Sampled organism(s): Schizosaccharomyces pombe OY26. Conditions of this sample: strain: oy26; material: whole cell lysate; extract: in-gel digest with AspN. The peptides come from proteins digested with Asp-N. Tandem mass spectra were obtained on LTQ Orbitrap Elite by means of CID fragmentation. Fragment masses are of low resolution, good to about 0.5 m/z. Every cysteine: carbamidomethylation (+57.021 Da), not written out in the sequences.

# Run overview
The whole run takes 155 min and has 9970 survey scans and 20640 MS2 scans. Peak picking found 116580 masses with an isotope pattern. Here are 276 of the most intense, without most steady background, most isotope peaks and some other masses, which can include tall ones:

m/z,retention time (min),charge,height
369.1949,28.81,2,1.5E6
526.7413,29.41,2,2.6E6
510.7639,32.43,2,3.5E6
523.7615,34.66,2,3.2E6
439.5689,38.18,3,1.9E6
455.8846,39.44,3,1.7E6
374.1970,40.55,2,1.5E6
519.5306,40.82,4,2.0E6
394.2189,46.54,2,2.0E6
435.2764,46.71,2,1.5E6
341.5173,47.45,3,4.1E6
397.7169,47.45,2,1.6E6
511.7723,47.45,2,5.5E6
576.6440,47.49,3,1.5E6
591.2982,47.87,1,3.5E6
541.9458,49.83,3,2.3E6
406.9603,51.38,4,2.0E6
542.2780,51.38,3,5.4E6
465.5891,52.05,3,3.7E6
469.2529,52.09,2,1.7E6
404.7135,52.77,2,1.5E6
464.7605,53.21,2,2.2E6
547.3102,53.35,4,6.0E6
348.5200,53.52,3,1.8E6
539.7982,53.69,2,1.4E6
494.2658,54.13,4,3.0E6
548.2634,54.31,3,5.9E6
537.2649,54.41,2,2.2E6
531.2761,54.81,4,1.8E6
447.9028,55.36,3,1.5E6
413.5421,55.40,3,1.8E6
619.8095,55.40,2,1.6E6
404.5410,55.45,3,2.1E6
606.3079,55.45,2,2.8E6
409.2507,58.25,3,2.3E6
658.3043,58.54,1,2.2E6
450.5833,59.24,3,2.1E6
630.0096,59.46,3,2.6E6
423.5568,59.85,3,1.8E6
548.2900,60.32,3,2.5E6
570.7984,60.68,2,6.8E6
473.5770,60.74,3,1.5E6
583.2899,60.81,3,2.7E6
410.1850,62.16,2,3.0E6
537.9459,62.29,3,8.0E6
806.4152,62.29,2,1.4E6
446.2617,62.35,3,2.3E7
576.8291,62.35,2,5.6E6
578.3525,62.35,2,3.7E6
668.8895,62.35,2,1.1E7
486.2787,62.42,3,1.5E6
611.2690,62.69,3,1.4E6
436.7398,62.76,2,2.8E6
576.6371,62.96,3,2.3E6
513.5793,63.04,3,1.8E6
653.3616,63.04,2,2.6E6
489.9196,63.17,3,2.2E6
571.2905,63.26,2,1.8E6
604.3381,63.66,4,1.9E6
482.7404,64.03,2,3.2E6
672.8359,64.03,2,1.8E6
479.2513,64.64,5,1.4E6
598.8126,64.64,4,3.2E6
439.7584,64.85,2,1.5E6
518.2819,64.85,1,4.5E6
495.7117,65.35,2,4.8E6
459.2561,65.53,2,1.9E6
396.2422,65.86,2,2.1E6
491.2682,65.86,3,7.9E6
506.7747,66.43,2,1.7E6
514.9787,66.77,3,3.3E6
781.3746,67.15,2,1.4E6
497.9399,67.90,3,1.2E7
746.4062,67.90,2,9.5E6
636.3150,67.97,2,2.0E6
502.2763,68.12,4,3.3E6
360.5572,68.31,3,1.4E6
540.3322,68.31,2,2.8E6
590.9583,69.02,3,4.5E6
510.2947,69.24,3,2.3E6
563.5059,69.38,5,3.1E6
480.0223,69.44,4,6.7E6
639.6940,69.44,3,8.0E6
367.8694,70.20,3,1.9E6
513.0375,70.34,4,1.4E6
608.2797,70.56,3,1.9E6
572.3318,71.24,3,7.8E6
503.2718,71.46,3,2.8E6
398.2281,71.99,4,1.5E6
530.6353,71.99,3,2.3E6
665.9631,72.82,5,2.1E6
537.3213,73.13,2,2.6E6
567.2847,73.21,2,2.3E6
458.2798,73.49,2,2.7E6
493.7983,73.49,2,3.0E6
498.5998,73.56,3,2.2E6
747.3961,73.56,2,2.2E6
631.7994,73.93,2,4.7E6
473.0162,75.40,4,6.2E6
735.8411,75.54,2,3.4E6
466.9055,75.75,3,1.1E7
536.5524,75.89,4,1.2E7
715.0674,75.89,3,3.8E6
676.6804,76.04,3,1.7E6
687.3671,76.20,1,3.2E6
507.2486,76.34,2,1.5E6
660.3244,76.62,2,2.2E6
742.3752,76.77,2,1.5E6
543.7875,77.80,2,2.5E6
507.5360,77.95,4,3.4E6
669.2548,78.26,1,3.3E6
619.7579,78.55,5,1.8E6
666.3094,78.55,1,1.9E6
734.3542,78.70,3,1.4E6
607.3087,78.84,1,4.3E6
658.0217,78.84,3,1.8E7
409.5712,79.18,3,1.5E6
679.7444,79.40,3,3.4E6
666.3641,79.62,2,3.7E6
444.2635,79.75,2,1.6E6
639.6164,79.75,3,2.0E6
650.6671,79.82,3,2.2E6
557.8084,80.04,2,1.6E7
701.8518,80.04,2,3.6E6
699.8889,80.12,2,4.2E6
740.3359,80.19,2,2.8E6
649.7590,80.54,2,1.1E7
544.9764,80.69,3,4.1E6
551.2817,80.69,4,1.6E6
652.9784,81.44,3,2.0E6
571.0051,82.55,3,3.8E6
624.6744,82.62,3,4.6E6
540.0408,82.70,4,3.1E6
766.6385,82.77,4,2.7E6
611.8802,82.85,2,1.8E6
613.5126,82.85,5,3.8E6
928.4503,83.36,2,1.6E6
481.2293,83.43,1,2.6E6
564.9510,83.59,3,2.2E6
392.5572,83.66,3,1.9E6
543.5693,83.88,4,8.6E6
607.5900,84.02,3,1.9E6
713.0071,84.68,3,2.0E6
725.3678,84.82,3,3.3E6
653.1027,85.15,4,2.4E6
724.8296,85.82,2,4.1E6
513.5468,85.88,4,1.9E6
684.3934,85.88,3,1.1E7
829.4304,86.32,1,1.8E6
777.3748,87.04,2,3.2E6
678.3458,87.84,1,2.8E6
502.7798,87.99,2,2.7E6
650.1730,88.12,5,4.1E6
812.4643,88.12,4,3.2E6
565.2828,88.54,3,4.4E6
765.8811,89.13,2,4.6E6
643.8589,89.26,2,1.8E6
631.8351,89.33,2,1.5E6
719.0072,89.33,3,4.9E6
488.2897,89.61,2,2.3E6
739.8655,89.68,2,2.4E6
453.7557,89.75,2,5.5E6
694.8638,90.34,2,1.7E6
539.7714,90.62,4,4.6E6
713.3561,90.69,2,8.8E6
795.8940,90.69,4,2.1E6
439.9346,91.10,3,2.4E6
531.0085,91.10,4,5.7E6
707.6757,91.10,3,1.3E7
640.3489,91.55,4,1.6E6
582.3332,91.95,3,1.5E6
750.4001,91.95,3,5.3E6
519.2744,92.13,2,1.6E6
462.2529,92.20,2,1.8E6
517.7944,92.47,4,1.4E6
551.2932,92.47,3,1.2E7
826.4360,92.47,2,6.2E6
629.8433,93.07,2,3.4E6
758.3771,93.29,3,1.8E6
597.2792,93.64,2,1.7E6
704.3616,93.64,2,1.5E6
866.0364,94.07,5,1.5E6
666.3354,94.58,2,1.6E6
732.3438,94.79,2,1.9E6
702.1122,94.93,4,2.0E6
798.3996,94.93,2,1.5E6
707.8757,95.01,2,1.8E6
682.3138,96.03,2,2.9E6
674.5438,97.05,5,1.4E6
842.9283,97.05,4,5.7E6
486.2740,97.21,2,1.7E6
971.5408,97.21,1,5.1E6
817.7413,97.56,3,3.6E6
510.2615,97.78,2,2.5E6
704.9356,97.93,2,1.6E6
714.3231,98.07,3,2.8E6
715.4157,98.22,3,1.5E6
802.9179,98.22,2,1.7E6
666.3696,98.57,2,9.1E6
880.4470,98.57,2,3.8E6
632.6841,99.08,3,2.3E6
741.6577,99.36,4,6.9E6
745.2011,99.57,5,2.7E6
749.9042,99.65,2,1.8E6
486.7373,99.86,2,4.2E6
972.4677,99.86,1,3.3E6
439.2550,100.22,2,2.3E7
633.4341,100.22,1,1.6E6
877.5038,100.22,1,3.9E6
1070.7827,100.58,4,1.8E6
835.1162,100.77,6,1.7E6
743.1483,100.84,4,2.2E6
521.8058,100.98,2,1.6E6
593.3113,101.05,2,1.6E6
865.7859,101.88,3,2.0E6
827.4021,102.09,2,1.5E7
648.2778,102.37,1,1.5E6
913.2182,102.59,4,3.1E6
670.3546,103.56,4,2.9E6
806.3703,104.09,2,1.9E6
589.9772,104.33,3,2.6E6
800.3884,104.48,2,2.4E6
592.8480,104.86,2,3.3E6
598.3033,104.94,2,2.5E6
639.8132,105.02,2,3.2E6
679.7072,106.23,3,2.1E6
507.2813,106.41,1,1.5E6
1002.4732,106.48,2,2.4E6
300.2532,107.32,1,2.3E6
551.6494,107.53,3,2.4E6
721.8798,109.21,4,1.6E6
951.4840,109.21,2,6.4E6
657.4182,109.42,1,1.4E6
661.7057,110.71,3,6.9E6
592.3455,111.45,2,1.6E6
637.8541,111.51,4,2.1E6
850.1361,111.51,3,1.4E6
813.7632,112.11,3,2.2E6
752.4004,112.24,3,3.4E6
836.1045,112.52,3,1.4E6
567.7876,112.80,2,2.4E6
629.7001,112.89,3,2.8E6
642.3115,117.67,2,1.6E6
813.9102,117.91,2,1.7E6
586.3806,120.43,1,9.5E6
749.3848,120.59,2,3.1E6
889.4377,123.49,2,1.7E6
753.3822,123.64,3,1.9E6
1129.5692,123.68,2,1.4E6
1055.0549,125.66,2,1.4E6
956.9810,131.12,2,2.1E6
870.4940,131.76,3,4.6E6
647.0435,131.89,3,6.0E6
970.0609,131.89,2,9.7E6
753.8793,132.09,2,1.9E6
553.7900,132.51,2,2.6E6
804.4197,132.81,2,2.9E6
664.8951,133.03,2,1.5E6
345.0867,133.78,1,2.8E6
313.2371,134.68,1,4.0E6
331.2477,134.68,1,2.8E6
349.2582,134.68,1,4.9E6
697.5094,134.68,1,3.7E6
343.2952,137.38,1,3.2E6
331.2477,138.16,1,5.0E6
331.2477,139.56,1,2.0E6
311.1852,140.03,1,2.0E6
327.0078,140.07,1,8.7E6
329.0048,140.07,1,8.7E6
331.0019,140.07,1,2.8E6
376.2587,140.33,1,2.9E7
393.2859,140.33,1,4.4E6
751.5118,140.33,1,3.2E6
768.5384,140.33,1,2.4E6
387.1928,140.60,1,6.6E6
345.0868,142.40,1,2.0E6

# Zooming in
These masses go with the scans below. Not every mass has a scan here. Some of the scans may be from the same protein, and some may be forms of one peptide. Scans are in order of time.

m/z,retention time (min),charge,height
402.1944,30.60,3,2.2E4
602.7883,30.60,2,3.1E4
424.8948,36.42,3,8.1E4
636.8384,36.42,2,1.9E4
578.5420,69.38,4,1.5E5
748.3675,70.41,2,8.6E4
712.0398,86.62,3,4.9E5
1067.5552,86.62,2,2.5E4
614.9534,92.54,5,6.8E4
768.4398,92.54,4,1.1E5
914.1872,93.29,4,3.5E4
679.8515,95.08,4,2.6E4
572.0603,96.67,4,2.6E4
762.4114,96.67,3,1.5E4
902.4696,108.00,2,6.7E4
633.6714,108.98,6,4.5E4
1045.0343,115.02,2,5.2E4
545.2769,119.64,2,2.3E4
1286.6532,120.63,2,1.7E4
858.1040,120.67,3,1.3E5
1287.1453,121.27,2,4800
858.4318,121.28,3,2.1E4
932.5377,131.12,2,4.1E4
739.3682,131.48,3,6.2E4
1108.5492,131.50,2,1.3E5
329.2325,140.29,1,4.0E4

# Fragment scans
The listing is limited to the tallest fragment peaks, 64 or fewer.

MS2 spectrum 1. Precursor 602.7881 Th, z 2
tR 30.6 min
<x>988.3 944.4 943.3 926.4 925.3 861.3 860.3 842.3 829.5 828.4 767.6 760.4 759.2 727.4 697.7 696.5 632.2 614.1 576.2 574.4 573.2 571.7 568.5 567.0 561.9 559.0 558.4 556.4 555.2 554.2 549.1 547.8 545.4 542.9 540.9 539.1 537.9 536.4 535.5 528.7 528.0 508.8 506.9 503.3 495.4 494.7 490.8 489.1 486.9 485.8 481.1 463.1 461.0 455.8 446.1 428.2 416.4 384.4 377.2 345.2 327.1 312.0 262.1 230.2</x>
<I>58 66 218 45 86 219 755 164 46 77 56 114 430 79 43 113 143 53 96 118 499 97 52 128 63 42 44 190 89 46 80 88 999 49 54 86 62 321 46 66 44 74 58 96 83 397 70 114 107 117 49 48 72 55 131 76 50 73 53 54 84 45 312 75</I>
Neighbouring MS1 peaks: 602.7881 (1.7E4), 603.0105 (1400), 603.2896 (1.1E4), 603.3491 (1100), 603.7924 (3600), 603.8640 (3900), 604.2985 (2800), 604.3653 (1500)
Matches:
1. DTKTGEPVDDK (almost certain)
Source protein: Fatty acid synthase subunit alpha (fas2, Q10289)
Peak assignments: {"262.1": "y2", "327.1": "b3-H2O", "345.2": "b3", "377.2": "y3", "428.2": "b4-H2O", "446.1": "b4", "485.8": "y9-H2O++", "494.7": "y9++", "503.3": "b5", "536.4": "y10-H2O++", "545.4": "y10++", "555.2": "y5-H2O", "573.2": "y5", "574.4": "y5 iso1", "614.1": "b6-H2O", "632.2": "b6", "759.2": "y7", "760.4": "y7 iso1", "828.4": "b8", "829.5": "b8 iso1", "842.3": "y8-H2O", "860.3": "y8", "861.3": "y8 iso1", "925.3": "b9-H2O", "943.3": "b9", "944.4": "b9 iso1", "988.3": "y9"}

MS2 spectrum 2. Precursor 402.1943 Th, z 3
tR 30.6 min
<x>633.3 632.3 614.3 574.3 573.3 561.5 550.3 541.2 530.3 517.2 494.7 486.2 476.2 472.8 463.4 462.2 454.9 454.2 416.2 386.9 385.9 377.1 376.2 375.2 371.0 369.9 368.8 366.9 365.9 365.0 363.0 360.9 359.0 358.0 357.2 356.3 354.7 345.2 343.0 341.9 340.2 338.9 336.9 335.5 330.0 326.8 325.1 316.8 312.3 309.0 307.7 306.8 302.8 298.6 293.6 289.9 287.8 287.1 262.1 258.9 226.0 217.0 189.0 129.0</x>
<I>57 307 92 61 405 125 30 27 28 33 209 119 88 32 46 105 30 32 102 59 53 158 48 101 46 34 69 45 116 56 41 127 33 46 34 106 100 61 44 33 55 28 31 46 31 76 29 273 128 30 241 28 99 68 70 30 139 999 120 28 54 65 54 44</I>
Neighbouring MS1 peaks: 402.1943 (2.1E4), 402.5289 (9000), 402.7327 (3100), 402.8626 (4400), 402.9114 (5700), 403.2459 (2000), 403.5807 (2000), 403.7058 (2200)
The same neutral mass as scan 1, in a different charge state and at about the same time. The peaks in common include scan 1's b3, b6, y2, y3, y5 and y9++.
Matches:
1. DTKTGEPVDDK (almost certain)
Source protein: Fatty acid synthase subunit alpha (fas2, Q10289)
Peak assignments: {"217.0": "b2", "262.1": "y2", "287.1": "y5++", "307.7": "b6-H2O++", "316.8": "b6++", "345.2": "b3", "356.3": "b7-H2O++", "377.1": "y3", "476.2": "y4", "494.7": "y9++", "573.3": "y5", "574.3": "y5 iso1", "614.3": "b6-H2O", "632.3": "b6", "633.3": "b6 iso1"}

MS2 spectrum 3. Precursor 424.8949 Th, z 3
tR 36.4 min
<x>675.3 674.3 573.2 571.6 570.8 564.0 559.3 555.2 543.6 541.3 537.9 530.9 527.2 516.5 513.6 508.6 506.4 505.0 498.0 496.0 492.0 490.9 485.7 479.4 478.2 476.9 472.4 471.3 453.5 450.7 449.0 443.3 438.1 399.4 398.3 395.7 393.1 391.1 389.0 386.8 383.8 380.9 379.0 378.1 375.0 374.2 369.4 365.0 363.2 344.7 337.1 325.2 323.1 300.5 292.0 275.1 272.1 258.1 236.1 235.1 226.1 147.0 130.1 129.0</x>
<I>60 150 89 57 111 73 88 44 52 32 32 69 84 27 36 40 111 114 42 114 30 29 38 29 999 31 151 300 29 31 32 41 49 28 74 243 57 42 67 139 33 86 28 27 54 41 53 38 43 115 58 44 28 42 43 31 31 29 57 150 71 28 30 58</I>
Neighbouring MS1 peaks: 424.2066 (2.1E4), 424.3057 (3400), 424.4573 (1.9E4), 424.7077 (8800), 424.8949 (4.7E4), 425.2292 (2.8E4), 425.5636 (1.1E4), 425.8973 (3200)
Matches:
1. DRWTDKPVQK (almost certain)
Source protein: Fatty acid synthase subunit alpha (fas2, Q10289)
Peak assignments: {"147.0": "y1", "272.1": "b2", "374.2": "y3", "386.8": "y9+++", "471.3": "y4", "559.3": "b4", "674.3": "b5", "675.3": "b5 iso1"}

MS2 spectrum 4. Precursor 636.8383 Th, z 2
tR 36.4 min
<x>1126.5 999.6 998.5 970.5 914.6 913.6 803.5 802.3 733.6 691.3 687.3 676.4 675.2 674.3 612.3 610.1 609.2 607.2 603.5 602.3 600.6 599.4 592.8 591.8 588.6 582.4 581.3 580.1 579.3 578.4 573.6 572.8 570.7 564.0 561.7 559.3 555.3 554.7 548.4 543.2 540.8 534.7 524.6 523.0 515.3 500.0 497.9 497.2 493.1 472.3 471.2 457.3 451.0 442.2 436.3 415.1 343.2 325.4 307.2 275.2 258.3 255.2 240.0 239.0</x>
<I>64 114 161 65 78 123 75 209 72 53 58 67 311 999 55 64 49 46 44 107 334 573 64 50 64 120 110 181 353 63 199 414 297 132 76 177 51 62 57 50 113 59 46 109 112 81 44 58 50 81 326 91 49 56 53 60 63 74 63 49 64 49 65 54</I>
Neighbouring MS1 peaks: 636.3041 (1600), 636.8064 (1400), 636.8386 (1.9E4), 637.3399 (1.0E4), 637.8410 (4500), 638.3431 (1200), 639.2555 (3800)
The same neutral mass as scan 3, in a different charge state and at about the same time. Shared peaks include that scan's b4, b5 and y4.
Matches:
1. DRWTDKPVQK (almost certain)
Source protein: Fatty acid synthase subunit alpha (fas2, Q10289)
Peak assignments: {"255.2": "b2-NH3", "275.2": "y2", "471.2": "y4", "472.3": "y4 iso1", "500.0": "b8++", "559.3": "b4", "564.0": "b9++", "579.3": "y9++", "582.4": "y5-NH3", "599.4": "y5", "674.3": "b5", "675.2": "b5 iso1", "802.3": "b6", "803.5": "b6 iso1", "970.5": "a8", "998.5": "b8", "999.6": "b8 iso1", "1126.5": "b9"}

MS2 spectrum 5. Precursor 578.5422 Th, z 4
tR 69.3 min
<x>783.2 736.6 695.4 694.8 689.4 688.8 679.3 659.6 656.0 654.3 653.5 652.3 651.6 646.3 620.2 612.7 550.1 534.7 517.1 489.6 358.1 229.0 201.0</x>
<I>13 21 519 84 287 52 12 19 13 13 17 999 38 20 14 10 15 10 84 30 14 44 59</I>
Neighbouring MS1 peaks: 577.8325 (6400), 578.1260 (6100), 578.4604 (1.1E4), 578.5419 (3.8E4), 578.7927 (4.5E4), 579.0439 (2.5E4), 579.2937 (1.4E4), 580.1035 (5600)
Matches:
1. DLEPFEASKEAAHEFKLRHG (about even)
Source protein: Fatty acid synthase subunit alpha (fas2, Q10289), if the peptide is right
Peak assignments: {"201.0": "a2", "229.0": "b2", "652.3": "y17+++", "689.4": "y18-H2O+++ or y18-NH3+++", "695.4": "y18+++"}

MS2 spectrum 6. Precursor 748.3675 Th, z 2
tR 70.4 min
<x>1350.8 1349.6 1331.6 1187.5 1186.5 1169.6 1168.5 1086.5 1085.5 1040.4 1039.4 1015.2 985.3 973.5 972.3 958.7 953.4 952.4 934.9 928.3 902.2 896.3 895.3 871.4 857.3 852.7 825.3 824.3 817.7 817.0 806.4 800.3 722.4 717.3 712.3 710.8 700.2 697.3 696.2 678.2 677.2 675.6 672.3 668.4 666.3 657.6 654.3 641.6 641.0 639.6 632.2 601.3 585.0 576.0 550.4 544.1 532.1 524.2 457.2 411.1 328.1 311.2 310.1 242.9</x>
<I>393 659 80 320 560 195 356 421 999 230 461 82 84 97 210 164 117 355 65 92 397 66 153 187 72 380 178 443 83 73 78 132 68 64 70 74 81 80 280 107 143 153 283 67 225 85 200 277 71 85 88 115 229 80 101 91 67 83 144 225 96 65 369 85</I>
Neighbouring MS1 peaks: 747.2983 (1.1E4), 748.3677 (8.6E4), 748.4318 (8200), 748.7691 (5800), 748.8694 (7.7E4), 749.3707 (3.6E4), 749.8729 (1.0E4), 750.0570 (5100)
Matches:
1. DVLESGAKN[Deamidated]GITYQ (highly likely)
Source protein: Fatty acid synthase subunit alpha (fas2, Q10289)
Peak assignments: {"310.1": "y2", "328.1": "b3", "411.1": "y3", "457.2": "b4", "524.2": "y4", "544.1": "b5", "601.3": "b6", "632.2": "y12-H2O++", "654.3": "b7-H2O", "672.3": "b7", "696.2": "y6", "697.3": "y6 iso1", "800.3": "b8", "806.4": "y7-H2O", "824.3": "y7", "825.3": "y7 iso1", "895.3": "y8", "896.3": "y8 iso1", "952.4": "y9", "953.4": "y9 iso1", "972.3": "b10", "973.5": "b10 iso1", "1039.4": "y10", "1040.4": "y10 iso1", "1085.5": "b11", "1086.5": "b11 iso1", "1168.5": "y11", "1169.6": "y11 iso1", "1186.5": "b12", "1187.5": "b12 iso1", "1331.6": "b13-H2O", "1349.6": "b13", "1350.8": "b13 iso1"}

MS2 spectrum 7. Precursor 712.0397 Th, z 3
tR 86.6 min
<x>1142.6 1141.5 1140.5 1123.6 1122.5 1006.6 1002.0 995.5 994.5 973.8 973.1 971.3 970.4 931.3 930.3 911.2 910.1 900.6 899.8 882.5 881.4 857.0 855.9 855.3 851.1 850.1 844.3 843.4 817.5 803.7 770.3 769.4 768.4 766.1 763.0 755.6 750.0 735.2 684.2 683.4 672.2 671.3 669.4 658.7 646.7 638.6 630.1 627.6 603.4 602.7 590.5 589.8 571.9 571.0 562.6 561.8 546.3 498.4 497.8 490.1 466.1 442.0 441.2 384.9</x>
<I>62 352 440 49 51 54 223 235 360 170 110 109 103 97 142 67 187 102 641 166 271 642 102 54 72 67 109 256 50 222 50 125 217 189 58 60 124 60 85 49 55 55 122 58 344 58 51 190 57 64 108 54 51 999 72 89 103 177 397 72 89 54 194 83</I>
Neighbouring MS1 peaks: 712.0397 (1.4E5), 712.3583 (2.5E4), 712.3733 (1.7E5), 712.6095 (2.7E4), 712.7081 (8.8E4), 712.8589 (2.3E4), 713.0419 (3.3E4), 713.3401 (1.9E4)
Matches:
1. DTRPAQVILPLSPNHGTFGN (highly likely)
Source protein: Fatty acid synthase subunit alpha (fas2, Q10289)
Peak assignments: {"384.9": "b7++", "441.2": "b8++", "497.8": "b9++", "546.3": "b10++", "561.8": "y11-H2O++", "571.0": "y11++", "627.6": "y12++", "646.7": "b12++", "669.4": "b6", "684.2": "y13++", "768.4": "b7", "769.4": "b7 iso1", "843.4": "y8", "844.3": "y8 iso1", "881.4": "b8 or y17++", "899.8": "b17++", "930.3": "y9", "931.3": "y9 iso1", "973.1": "b18++", "994.5": "b9", "995.5": "b9 iso1", "1122.5": "y11-H2O", "1140.5": "y11", "1141.5": "y11 iso1"}

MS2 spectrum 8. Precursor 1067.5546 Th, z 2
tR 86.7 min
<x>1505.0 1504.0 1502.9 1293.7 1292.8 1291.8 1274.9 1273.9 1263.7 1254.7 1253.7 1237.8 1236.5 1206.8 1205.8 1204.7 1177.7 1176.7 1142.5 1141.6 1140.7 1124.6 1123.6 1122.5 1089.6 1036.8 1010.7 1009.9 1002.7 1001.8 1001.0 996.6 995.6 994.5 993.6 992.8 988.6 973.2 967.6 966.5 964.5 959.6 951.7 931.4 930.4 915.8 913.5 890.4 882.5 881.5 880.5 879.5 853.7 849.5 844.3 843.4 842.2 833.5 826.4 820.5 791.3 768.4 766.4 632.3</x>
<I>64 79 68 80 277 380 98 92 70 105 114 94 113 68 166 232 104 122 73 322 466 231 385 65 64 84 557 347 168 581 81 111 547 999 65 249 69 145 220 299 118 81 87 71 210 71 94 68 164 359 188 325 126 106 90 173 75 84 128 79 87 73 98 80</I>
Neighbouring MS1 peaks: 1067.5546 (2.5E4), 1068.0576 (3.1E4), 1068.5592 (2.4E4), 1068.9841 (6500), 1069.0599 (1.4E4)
Same neutral mass as scan 7, at another charge and at about the same time. The peaks in common include scan 7's b7, b9, b18++, y8, y9 and y11.
Matches:
1. DTRPAQVILPLSPNHGTFGN (almost certain)
Source protein: Fatty acid synthase subunit alpha (fas2, Q10289)
Peak assignments: {"632.3": "y6", "768.4": "b7", "820.5": "b15++", "826.4": "y8-NH3", "843.4": "y8", "844.3": "y8 iso1", "881.5": "b8", "882.5": "b8 iso1", "913.5": "y9-NH3", "930.4": "y9", "931.4": "y9 iso1", "959.6": "y18++", "966.5": "a9", "973.2": "b18++", "994.5": "b9", "995.6": "b9 iso1", "1001.8": "b19++", "1009.9": "y19++", "1122.5": "y11-H2O", "1140.7": "y11", "1141.6": "y11 iso1", "1176.7": "a11", "1204.7": "b11", "1205.8": "b11 iso1", "1253.7": "y12", "1254.7": "y12 iso1", "1263.7": "a12", "1291.8": "b12", "1292.8": "b12 iso1", "1502.9": "b14", "1504.0": "b14 iso1"}

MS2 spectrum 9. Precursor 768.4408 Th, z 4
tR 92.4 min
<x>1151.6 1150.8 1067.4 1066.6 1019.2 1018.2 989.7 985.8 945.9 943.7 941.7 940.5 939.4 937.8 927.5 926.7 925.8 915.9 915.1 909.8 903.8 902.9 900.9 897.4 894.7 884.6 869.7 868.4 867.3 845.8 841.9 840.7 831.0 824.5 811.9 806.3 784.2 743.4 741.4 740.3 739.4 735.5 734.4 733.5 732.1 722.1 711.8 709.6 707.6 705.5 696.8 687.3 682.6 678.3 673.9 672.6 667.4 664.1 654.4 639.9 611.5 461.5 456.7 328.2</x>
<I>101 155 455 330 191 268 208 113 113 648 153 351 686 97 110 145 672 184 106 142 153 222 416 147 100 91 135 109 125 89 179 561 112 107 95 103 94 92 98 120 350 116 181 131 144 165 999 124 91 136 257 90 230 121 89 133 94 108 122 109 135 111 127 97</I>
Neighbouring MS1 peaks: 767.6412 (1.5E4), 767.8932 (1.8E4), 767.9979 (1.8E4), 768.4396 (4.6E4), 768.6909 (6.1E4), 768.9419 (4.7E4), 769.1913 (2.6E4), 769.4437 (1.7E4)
Matches:
1. DKQGRSVPAPGQGILTGAREIATKTPLPIV (almost certain)
Source protein: Fatty acid synthase subunit alpha (fas2, Q10289)
Peak assignments: {"328.2": "y3", "639.9": "b13++", "711.8": "y21+++ or b21+++", "784.2": "y15++", "840.7": "y16++", "897.4": "y17++", "900.9": "y27+++", "925.8": "y18++", "939.4": "y9 or b9", "943.7": "y28+++", "945.9": "b19++", "989.7": "y19++", "1018.2": "y20++", "1066.6": "b21++ or y21++", "1150.8": "y23++"}

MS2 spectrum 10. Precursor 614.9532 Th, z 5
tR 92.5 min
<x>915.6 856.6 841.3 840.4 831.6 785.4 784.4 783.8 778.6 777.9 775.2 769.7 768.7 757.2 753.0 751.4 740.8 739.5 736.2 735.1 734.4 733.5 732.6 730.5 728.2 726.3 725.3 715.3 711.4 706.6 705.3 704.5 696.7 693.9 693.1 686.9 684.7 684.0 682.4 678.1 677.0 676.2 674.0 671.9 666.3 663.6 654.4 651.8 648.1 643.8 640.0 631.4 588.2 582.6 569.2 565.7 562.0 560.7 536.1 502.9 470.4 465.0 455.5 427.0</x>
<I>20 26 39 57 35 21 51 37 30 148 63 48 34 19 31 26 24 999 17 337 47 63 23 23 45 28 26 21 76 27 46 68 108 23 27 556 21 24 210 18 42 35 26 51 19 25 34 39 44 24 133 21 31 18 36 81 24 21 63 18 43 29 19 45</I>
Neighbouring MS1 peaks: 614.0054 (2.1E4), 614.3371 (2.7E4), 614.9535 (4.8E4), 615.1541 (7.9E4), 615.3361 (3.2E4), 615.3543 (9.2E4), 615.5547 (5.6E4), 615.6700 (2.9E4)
Matches:
1. DKQGRSVPAPGQGILTGAREIATKTPLPIV (highly likely)
Source protein: Fatty acid synthase subunit alpha (fas2, Q10289)
Peak assignments: {"640.0": "b13++", "696.7": "b14++", "735.1": "y22+++ or b22+++"}

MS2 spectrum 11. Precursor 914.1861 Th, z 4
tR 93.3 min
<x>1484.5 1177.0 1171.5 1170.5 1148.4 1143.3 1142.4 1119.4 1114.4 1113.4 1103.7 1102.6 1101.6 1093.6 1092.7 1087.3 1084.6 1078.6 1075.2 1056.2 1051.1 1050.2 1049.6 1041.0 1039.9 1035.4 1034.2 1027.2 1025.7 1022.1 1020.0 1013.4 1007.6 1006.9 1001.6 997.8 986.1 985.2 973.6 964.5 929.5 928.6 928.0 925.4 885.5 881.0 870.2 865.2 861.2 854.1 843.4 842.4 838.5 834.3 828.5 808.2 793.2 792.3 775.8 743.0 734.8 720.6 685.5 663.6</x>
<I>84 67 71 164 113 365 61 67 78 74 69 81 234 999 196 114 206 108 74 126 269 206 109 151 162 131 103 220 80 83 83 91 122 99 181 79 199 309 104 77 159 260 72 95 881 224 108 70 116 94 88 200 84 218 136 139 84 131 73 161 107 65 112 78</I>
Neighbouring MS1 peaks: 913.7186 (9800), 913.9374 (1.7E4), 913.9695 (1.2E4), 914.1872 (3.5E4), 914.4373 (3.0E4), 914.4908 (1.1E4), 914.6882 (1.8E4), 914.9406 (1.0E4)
Matches:
1. DPYECYKYIHVSELGNTVGSGIGGMSALRGMYK as its M+1 isotope (almost certain)
Source protein: Fatty acid synthase subunit alpha (fas2, Q10289)
Peak assignments: {"685.5": "b10++", "734.8": "b11++", "743.0": "y15++ or b19+++", "792.3": "y16++", "838.5": "y7", "925.4": "y8", "928.0": "b15++", "928.6": "y19++", "985.2": "y20++ or b16++", "1035.4": "b17++", "1049.6": "y21++", "1119.4": "b8", "1142.4": "y23++", "1170.5": "y11", "1171.5": "y11 iso1", "1484.5": "y15"}

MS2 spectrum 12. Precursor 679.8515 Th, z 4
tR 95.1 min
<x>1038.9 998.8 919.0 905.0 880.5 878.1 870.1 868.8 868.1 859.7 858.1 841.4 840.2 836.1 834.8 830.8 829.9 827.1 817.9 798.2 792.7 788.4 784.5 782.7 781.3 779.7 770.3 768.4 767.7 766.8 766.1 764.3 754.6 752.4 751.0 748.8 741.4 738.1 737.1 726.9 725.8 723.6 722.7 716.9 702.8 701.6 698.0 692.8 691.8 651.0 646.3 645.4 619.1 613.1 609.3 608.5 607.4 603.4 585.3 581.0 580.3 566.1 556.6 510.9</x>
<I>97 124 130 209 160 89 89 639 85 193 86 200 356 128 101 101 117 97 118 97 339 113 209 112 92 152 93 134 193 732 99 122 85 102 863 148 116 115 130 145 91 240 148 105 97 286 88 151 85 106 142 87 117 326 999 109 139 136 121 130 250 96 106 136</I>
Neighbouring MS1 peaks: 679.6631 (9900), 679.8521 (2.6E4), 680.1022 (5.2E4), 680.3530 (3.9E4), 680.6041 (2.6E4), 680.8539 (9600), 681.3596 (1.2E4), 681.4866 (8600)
Matches:
1. DLEKVPVVTGFSEVGPWGNSRTRW (almost certain)
Source protein: Fatty acid synthase subunit alpha (fas2, Q10289)
Peak assignments: {"585.3": "b5", "613.1": "y16+++", "701.6": "b13++", "751.0": "b14++", "766.8": "y13++", "840.2": "y14++", "868.8": "y15++", "880.5": "b8", "919.0": "y16++"}

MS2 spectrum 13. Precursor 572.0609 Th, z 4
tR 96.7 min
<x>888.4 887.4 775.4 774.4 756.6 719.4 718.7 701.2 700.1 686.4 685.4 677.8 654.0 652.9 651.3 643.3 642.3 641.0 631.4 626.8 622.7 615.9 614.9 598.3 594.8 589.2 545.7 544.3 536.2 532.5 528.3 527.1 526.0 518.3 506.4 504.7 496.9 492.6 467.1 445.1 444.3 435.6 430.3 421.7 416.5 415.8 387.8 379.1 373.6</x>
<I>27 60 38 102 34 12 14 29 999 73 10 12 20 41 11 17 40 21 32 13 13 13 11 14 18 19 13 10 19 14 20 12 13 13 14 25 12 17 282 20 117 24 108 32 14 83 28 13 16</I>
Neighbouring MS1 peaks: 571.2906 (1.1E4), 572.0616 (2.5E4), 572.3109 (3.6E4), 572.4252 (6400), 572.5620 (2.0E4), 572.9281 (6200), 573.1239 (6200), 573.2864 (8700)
Matches:
1. DRFVAGQIPLGWDPKRYGIP (highly likely)
Source protein: Fatty acid synthase subunit alpha (fas2, Q10289)
Peak assignments: {"387.8": "b7++", "415.8": "y7++", "444.3": "b8++", "467.1": "y12+++", "504.7": "y13+++", "642.3": "y11-H2O++", "700.1": "y12++", "756.6": "y13++", "774.4": "b7", "775.4": "b7 iso1", "887.4": "b8", "888.4": "b8 iso1"}

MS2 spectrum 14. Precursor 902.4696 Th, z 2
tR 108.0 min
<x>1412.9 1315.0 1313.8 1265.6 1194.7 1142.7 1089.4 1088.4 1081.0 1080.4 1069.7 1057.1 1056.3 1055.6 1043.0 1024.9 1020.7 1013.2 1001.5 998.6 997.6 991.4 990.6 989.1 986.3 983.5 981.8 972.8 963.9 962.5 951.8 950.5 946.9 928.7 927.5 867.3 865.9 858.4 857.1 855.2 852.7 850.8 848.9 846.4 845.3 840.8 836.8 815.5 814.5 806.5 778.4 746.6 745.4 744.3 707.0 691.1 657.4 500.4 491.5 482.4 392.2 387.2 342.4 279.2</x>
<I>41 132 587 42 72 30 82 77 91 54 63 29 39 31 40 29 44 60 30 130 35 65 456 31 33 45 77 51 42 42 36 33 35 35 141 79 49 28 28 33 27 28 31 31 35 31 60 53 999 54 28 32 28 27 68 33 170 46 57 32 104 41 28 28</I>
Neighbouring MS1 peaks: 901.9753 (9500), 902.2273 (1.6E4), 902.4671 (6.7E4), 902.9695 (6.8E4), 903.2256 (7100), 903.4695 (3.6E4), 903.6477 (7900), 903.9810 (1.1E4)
Matches:
1. DYIVPFAAIPENGREI (almost certain)
Source protein: Fatty acid synthase subunit alpha (fas2, Q10289)
Peak assignments: {"279.2": "b2", "392.2": "b3", "657.4": "y12++", "707.0": "y13++", "778.4": "a7", "806.5": "b7", "814.5": "y7", "815.5": "y7 iso1", "927.5": "y8", "990.6": "b9", "991.4": "b9 iso1", "998.6": "y9", "1313.8": "y12", "1315.0": "y12 iso1", "1412.9": "y13"}

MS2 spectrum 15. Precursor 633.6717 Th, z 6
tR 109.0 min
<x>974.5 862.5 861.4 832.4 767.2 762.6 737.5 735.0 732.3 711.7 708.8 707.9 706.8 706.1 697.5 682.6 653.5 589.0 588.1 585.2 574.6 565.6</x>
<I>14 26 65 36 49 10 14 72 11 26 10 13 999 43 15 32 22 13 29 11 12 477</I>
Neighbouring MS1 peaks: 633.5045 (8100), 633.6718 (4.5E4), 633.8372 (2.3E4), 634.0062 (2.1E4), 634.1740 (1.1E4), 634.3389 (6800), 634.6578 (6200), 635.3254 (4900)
Matches:
1. DQVEIFEIPDSTEWSVRFKRGTSMLIPKALRF as its M+1 isotope (about even)
Source protein: Fatty acid synthase subunit alpha (fas2, Q10289), if the peptide is right
Peak assignments: {"861.4": "b7", "862.5": "b7 iso1"}

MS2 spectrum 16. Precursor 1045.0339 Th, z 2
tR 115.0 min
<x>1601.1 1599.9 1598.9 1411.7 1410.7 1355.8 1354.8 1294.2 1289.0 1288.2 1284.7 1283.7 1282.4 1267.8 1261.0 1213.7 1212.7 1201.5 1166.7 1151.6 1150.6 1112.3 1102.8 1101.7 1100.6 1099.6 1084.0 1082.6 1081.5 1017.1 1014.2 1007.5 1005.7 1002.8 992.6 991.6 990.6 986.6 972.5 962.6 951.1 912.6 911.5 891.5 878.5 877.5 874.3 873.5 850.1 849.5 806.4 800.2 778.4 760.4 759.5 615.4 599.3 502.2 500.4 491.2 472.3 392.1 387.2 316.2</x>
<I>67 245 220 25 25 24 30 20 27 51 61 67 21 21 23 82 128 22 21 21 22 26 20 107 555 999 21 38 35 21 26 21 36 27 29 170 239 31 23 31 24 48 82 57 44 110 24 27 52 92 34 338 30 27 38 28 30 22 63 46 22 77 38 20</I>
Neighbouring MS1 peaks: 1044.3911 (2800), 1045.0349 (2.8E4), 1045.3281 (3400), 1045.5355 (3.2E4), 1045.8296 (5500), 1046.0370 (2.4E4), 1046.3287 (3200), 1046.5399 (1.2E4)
Relative to scan 14, the neutral mass is about 285.13 Da heavier. The peaks in common include scan 14's b3, b7 and b9. Moved by the same mass, divided by the ion's charge: scan 14's y7 to 1099.6 (y10 here), y8 to 1212.7 (y11 here), y9 to 1283.7 (y12 here), y12 to 1598.9 (y15 here), y12++ to 800.2 (y15++ here).
Matches:
1. DYIVPFAAIPENGREIDGI (almost certain)
Source protein: Fatty acid synthase subunit alpha (fas2, Q10289)
Peak assignments: {"392.1": "b3", "491.2": "b4", "759.5": "y7", "778.4": "a7", "800.2": "y15++", "806.4": "b7", "849.5": "a8 or y16++", "873.5": "y8", "877.5": "b8", "878.5": "b8 iso1", "962.6": "a9", "972.5": "b9-H2O", "990.6": "b9", "991.6": "b9 iso1", "1081.5": "y10-H2O", "1082.6": "y10-NH3", "1099.6": "y10", "1100.6": "y10 iso1", "1212.7": "y11", "1213.7": "y11 iso1", "1283.7": "y12", "1284.7": "y12 iso1", "1354.8": "y13", "1355.8": "y13 iso1", "1598.9": "y15", "1599.9": "y15 iso1"}

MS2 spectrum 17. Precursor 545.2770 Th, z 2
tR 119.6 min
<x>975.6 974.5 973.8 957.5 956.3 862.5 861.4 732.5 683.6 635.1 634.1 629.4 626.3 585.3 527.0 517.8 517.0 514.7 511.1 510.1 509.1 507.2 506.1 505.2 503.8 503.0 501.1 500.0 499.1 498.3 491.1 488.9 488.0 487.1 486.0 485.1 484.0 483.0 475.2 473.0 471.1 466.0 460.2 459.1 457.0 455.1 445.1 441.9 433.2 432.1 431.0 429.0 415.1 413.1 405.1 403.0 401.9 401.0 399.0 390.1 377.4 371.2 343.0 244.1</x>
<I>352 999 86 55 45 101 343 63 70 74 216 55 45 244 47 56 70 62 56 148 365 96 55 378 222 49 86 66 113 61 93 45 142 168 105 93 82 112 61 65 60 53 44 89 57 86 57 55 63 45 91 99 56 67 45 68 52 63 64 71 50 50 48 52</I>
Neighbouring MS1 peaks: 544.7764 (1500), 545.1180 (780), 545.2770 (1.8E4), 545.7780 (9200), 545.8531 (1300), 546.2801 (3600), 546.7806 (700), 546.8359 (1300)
Matches:
1. DQVEIFEIP (more likely than not)
2. QDVEIFEIP (less likely)
The peaks leave doubt about the order of one residue pair.
Source protein: Fatty acid synthase subunit alpha (fas2, Q10289), if the peptide is right
Peak assignments (best match): {"244.1": "b2", "505.2": "y4", "506.1": "y4 iso1", "585.3": "b5", "861.4": "b7", "862.5": "b7 iso1", "974.5": "y8", "975.6": "y8 iso1"}

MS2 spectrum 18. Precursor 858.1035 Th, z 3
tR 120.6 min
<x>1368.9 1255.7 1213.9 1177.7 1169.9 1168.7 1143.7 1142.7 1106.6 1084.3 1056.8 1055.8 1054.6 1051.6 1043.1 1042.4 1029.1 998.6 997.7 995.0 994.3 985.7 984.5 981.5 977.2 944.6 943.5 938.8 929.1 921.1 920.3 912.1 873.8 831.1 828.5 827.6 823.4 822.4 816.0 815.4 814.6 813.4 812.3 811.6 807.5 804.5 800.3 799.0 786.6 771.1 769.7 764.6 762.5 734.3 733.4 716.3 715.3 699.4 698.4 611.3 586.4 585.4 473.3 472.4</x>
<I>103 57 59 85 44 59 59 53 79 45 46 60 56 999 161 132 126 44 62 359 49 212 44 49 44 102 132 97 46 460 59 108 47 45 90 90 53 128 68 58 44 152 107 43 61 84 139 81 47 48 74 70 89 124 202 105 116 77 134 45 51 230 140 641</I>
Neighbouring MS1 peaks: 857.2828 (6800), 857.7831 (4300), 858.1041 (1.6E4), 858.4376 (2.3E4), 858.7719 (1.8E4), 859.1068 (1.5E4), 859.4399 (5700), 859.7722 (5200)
Matches:
1. DLCQSEPIYANLNGGLELLPDLK (almost certain)
Source protein: Fatty acid synthase subunit alpha (fas2, Q10289)
Peak assignments: {"472.4": "y4", "473.3": "y4 iso1", "585.4": "y5", "698.4": "y6 or y13++", "715.3": "b6-H2O", "733.4": "b6", "734.3": "b6 iso1", "812.3": "b7-H2O", "813.4": "b7-NH3", "814.6": "b7-NH3 iso1", "827.6": "y7", "929.1": "b17-H2O++", "943.5": "b8", "944.6": "b8 iso1", "997.7": "y9", "998.6": "y9 iso1", "1054.6": "y10", "1106.6": "b9", "1168.7": "y11", "1169.9": "y11 iso1", "1177.7": "b10", "1213.9": "b22++"}

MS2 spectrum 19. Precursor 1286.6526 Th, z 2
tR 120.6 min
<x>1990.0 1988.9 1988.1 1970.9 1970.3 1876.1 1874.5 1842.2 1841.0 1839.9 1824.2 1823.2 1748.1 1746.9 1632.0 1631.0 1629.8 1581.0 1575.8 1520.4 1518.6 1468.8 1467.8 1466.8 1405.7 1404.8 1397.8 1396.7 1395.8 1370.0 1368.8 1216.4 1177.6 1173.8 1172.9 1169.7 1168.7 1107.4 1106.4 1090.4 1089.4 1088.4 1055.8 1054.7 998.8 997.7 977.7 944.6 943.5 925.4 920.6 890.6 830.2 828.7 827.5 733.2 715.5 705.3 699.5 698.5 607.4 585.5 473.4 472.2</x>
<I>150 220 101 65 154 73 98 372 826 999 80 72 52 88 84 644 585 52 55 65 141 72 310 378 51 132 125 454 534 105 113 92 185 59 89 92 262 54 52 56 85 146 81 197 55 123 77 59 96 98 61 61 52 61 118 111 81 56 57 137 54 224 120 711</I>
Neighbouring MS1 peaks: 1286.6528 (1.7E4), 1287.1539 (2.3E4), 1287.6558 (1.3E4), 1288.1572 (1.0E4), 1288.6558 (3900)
Same neutral mass as scan 18, at another charge and at about the same time. The peaks in common include that scan's b9, b10, y4, y5, y7, y9, y10 and y11.
Matches:
1. DLCQSEPIYANLNGGLELLPDLK (almost certain)
Source protein: Fatty acid synthase subunit alpha (fas2, Q10289)
Peak assignments: {"472.2": "y4", "473.4": "y4 iso1", "585.5": "y5", "698.5": "y6", "699.5": "y6 iso1", "705.3": "a6", "715.5": "b6-H2O", "733.2": "b6", "827.5": "y7", "828.7": "y7 iso1", "830.2": "b7", "920.6": "y17++", "925.4": "b8-H2O", "943.5": "b8", "944.6": "b8 iso1", "997.7": "y9", "998.8": "y9 iso1", "1054.7": "y10", "1055.8": "y10 iso1", "1088.4": "b9-H2O", "1106.4": "b9", "1168.7": "y11", "1169.7": "y11 iso1", "1172.9": "y21++", "1177.6": "b10", "1395.8": "y13", "1396.7": "y13 iso1", "1404.8": "b12", "1405.7": "b12 iso1", "1466.8": "y14", "1467.8": "y14 iso1", "1518.6": "b13", "1575.8": "b14", "1629.8": "y15", "1631.0": "y15 iso1", "1823.2": "y17-NH3", "1824.2": "y17-NH3 iso1", "1839.9": "y17", "1841.0": "y17 iso1", "1970.9": "b18-NH3", "1988.1": "b18"}

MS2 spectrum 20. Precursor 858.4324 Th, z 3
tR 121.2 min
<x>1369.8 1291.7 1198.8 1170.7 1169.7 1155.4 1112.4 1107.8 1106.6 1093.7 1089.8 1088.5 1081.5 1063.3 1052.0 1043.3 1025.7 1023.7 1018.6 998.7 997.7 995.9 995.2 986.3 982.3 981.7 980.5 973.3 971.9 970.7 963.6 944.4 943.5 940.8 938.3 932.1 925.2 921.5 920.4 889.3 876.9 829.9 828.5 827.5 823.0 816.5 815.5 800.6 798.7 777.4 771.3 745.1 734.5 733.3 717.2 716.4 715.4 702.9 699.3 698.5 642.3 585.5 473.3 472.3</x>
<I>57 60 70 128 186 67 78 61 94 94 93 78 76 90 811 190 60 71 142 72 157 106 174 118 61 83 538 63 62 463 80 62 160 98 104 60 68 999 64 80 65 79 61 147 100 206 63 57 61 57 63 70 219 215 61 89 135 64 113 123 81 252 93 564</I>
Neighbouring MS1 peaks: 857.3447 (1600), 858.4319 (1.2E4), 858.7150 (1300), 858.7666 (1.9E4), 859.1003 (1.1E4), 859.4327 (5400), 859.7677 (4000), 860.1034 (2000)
Compared with scan 19, the neutral mass is about 0.98 Da heavier. Recurring here: scan 19's b6, b8, b9, y4, y6, y7 and y9.
Matches:
1. DLCQSEPIYANLN[Deamidated]GGLELLPDLK (highly likely)
Source protein: Fatty acid synthase subunit alpha (fas2, Q10289)
Peak assignments: {"472.3": "y4", "473.3": "y4 iso1", "585.5": "y5 or y11++", "642.3": "y12++", "698.5": "y6", "702.9": "b12++", "715.4": "b6-H2O", "733.3": "b6", "734.5": "y14++", "827.5": "y7", "828.5": "y7 iso1", "921.5": "y17++", "938.3": "b17++", "943.5": "b8", "944.4": "b8 iso1", "995.2": "b18++", "997.7": "y9", "998.7": "y9 iso1", "1088.5": "b9-H2O", "1106.6": "b9", "1107.8": "b9 iso1", "1169.7": "y11", "1170.7": "y11 iso1", "1291.7": "b11"}

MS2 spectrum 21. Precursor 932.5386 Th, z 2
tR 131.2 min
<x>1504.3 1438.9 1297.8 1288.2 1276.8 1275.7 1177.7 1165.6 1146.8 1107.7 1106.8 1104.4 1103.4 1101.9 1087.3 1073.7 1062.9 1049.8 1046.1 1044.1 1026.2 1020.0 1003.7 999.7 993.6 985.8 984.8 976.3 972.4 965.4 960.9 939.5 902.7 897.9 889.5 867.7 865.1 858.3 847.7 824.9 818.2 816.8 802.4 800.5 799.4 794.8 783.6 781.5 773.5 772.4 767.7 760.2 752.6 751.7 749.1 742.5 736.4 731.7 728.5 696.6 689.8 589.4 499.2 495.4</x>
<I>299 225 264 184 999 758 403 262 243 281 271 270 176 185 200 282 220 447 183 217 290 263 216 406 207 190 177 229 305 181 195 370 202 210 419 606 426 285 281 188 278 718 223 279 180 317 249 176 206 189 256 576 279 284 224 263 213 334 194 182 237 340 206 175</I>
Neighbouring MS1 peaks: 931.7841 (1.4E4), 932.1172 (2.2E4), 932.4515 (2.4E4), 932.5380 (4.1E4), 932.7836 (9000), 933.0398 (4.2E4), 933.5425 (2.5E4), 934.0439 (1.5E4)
Matches:
1. QHPLRGLFLRHYLLT (less likely)
Peak assignments: {"760.2": "b12++", "802.4": "y6 or b7", "816.8": "b13++"}

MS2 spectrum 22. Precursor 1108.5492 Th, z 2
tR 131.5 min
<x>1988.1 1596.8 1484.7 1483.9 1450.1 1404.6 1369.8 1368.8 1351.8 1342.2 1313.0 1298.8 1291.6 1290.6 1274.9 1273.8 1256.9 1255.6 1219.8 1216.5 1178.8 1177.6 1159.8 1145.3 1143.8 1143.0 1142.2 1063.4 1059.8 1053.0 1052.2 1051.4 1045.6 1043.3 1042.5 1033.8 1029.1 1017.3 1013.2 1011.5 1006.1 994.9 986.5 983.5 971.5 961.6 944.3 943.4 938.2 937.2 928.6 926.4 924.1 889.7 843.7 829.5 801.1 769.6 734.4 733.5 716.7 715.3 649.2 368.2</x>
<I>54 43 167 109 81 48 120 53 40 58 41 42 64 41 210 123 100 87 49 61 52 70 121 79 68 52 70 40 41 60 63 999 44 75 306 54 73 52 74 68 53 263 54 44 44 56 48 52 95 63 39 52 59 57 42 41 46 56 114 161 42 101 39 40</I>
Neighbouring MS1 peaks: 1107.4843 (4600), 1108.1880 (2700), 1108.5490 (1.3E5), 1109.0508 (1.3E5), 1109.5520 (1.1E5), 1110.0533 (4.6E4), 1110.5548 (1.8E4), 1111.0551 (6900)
Against scan 18, this peptide measures about 356.20 Da lighter. Shared peaks include that scan's b6, b8 and b10.
Matches:
1. DLCQSEPIYANLNGGLELLP (highly likely)
Source protein: Fatty acid synthase subunit alpha (fas2, Q10289)
Peak assignments: {"715.3": "b6-H2O", "733.5": "b6", "926.4": "b8-NH3", "943.4": "b8", "1177.6": "b10", "1178.8": "b10 iso1", "1255.6": "y12-H2O", "1256.9": "y12-NH3", "1273.8": "y12", "1291.6": "b11", "1368.8": "y13-H2O", "1369.8": "y13-NH3", "1404.6": "b12", "1483.9": "y14"}

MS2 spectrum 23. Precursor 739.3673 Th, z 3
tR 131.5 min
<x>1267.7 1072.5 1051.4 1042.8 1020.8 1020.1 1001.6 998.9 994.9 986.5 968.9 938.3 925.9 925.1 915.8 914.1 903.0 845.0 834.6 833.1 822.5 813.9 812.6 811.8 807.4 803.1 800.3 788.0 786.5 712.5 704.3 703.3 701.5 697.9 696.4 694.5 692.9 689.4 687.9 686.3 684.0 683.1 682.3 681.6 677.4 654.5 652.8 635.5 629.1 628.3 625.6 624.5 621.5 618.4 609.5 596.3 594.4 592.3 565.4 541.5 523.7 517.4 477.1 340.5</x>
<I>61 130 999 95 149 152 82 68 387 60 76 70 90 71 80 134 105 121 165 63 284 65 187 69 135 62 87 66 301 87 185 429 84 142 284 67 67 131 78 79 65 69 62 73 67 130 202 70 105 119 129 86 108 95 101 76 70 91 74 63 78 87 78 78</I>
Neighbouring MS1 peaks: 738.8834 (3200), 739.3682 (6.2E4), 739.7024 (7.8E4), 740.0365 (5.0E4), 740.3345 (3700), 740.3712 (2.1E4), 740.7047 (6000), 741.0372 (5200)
Compared with scan 20, this peptide measures about 357.20 Da lighter. The peaks in common include that scan's b12++ and b18++. Moved by the same mass: that scan's y11 to 812.6 (y8 here).
Matches:
1. DLCQSEPIYANLNGGLELLP (about even)
Source protein: Fatty acid synthase subunit alpha (fas2, Q10289), if the peptide is right
Peak assignments: {"703.3": "b12++", "812.6": "y8", "994.9": "b18++", "1051.4": "b19++"}

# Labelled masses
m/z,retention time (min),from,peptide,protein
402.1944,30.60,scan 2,DTKTGEPVDDK,fas2
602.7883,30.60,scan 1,DTKTGEPVDDK,fas2
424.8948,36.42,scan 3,DRWTDKPVQK,fas2
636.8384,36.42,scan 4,DRWTDKPVQK,fas2
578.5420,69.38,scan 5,DLEPFEASKEAAHEFKLRHG (uncertain),"fas2, if the peptide is right"
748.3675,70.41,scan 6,DVLESGAKN[Deamidated]GITYQ,fas2
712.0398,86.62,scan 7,DTRPAQVILPLSPNHGTFGN,fas2
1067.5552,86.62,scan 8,DTRPAQVILPLSPNHGTFGN,fas2
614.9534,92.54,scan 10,DKQGRSVPAPGQGILTGAREIATKTPLPIV,fas2
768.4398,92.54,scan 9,DKQGRSVPAPGQGILTGAREIATKTPLPIV,fas2
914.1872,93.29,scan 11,DPYECYKYIHVSELGNTVGSGIGGMSALRGMYK as its M+1 isotope,fas2
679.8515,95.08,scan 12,DLEKVPVVTGFSEVGPWGNSRTRW,fas2
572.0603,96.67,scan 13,DRFVAGQIPLGWDPKRYGIP,fas2
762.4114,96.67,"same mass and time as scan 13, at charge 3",DRFVAGQIPLGWDPKRYGIP,fas2
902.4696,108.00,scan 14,DYIVPFAAIPENGREI,fas2
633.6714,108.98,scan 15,DQVEIFEIPDSTEWSVRFKRGTSMLIPKALRF as its M+1 isotope (uncertain),"fas2, if the peptide is right"
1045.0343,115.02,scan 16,DYIVPFAAIPENGREIDGI,fas2
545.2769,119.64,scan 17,DQVEIFEIP (uncertain),"fas2, if the peptide is right"
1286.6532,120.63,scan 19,DLCQSEPIYANLNGGLELLPDLK,fas2
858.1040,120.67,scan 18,DLCQSEPIYANLNGGLELLPDLK,fas2
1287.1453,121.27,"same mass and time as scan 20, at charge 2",DLCQSEPIYANLN[Deamidated]GGLELLPDLK,fas2
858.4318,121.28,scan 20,DLCQSEPIYANLN[Deamidated]GGLELLPDLK,fas2
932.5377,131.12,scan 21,QHPLRGLFLRHYLLT (only a guess),-
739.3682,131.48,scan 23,DLCQSEPIYANLNGGLELLP (uncertain),"fas2, if the peptide is right"
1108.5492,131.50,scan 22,DLCQSEPIYANLNGGLELLP,fas2
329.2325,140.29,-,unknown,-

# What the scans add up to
- Scans 1, 2, 3, 4, 6, 7, 8, 9, 10, 11, 12, 13, 14, 16, 18, 19, 20 and 22: 12 peptides of Fatty acid synthase subunit alpha (fas2, Q10289). These scans cover residues 621-634, 724-742, 774-793, 873-895, 970-993, 1034-1044, 1139-1158, 1187-1229 and 1369-1398 of its 1842 residues. Scans 5, 15, 17 and 23 may belong here too.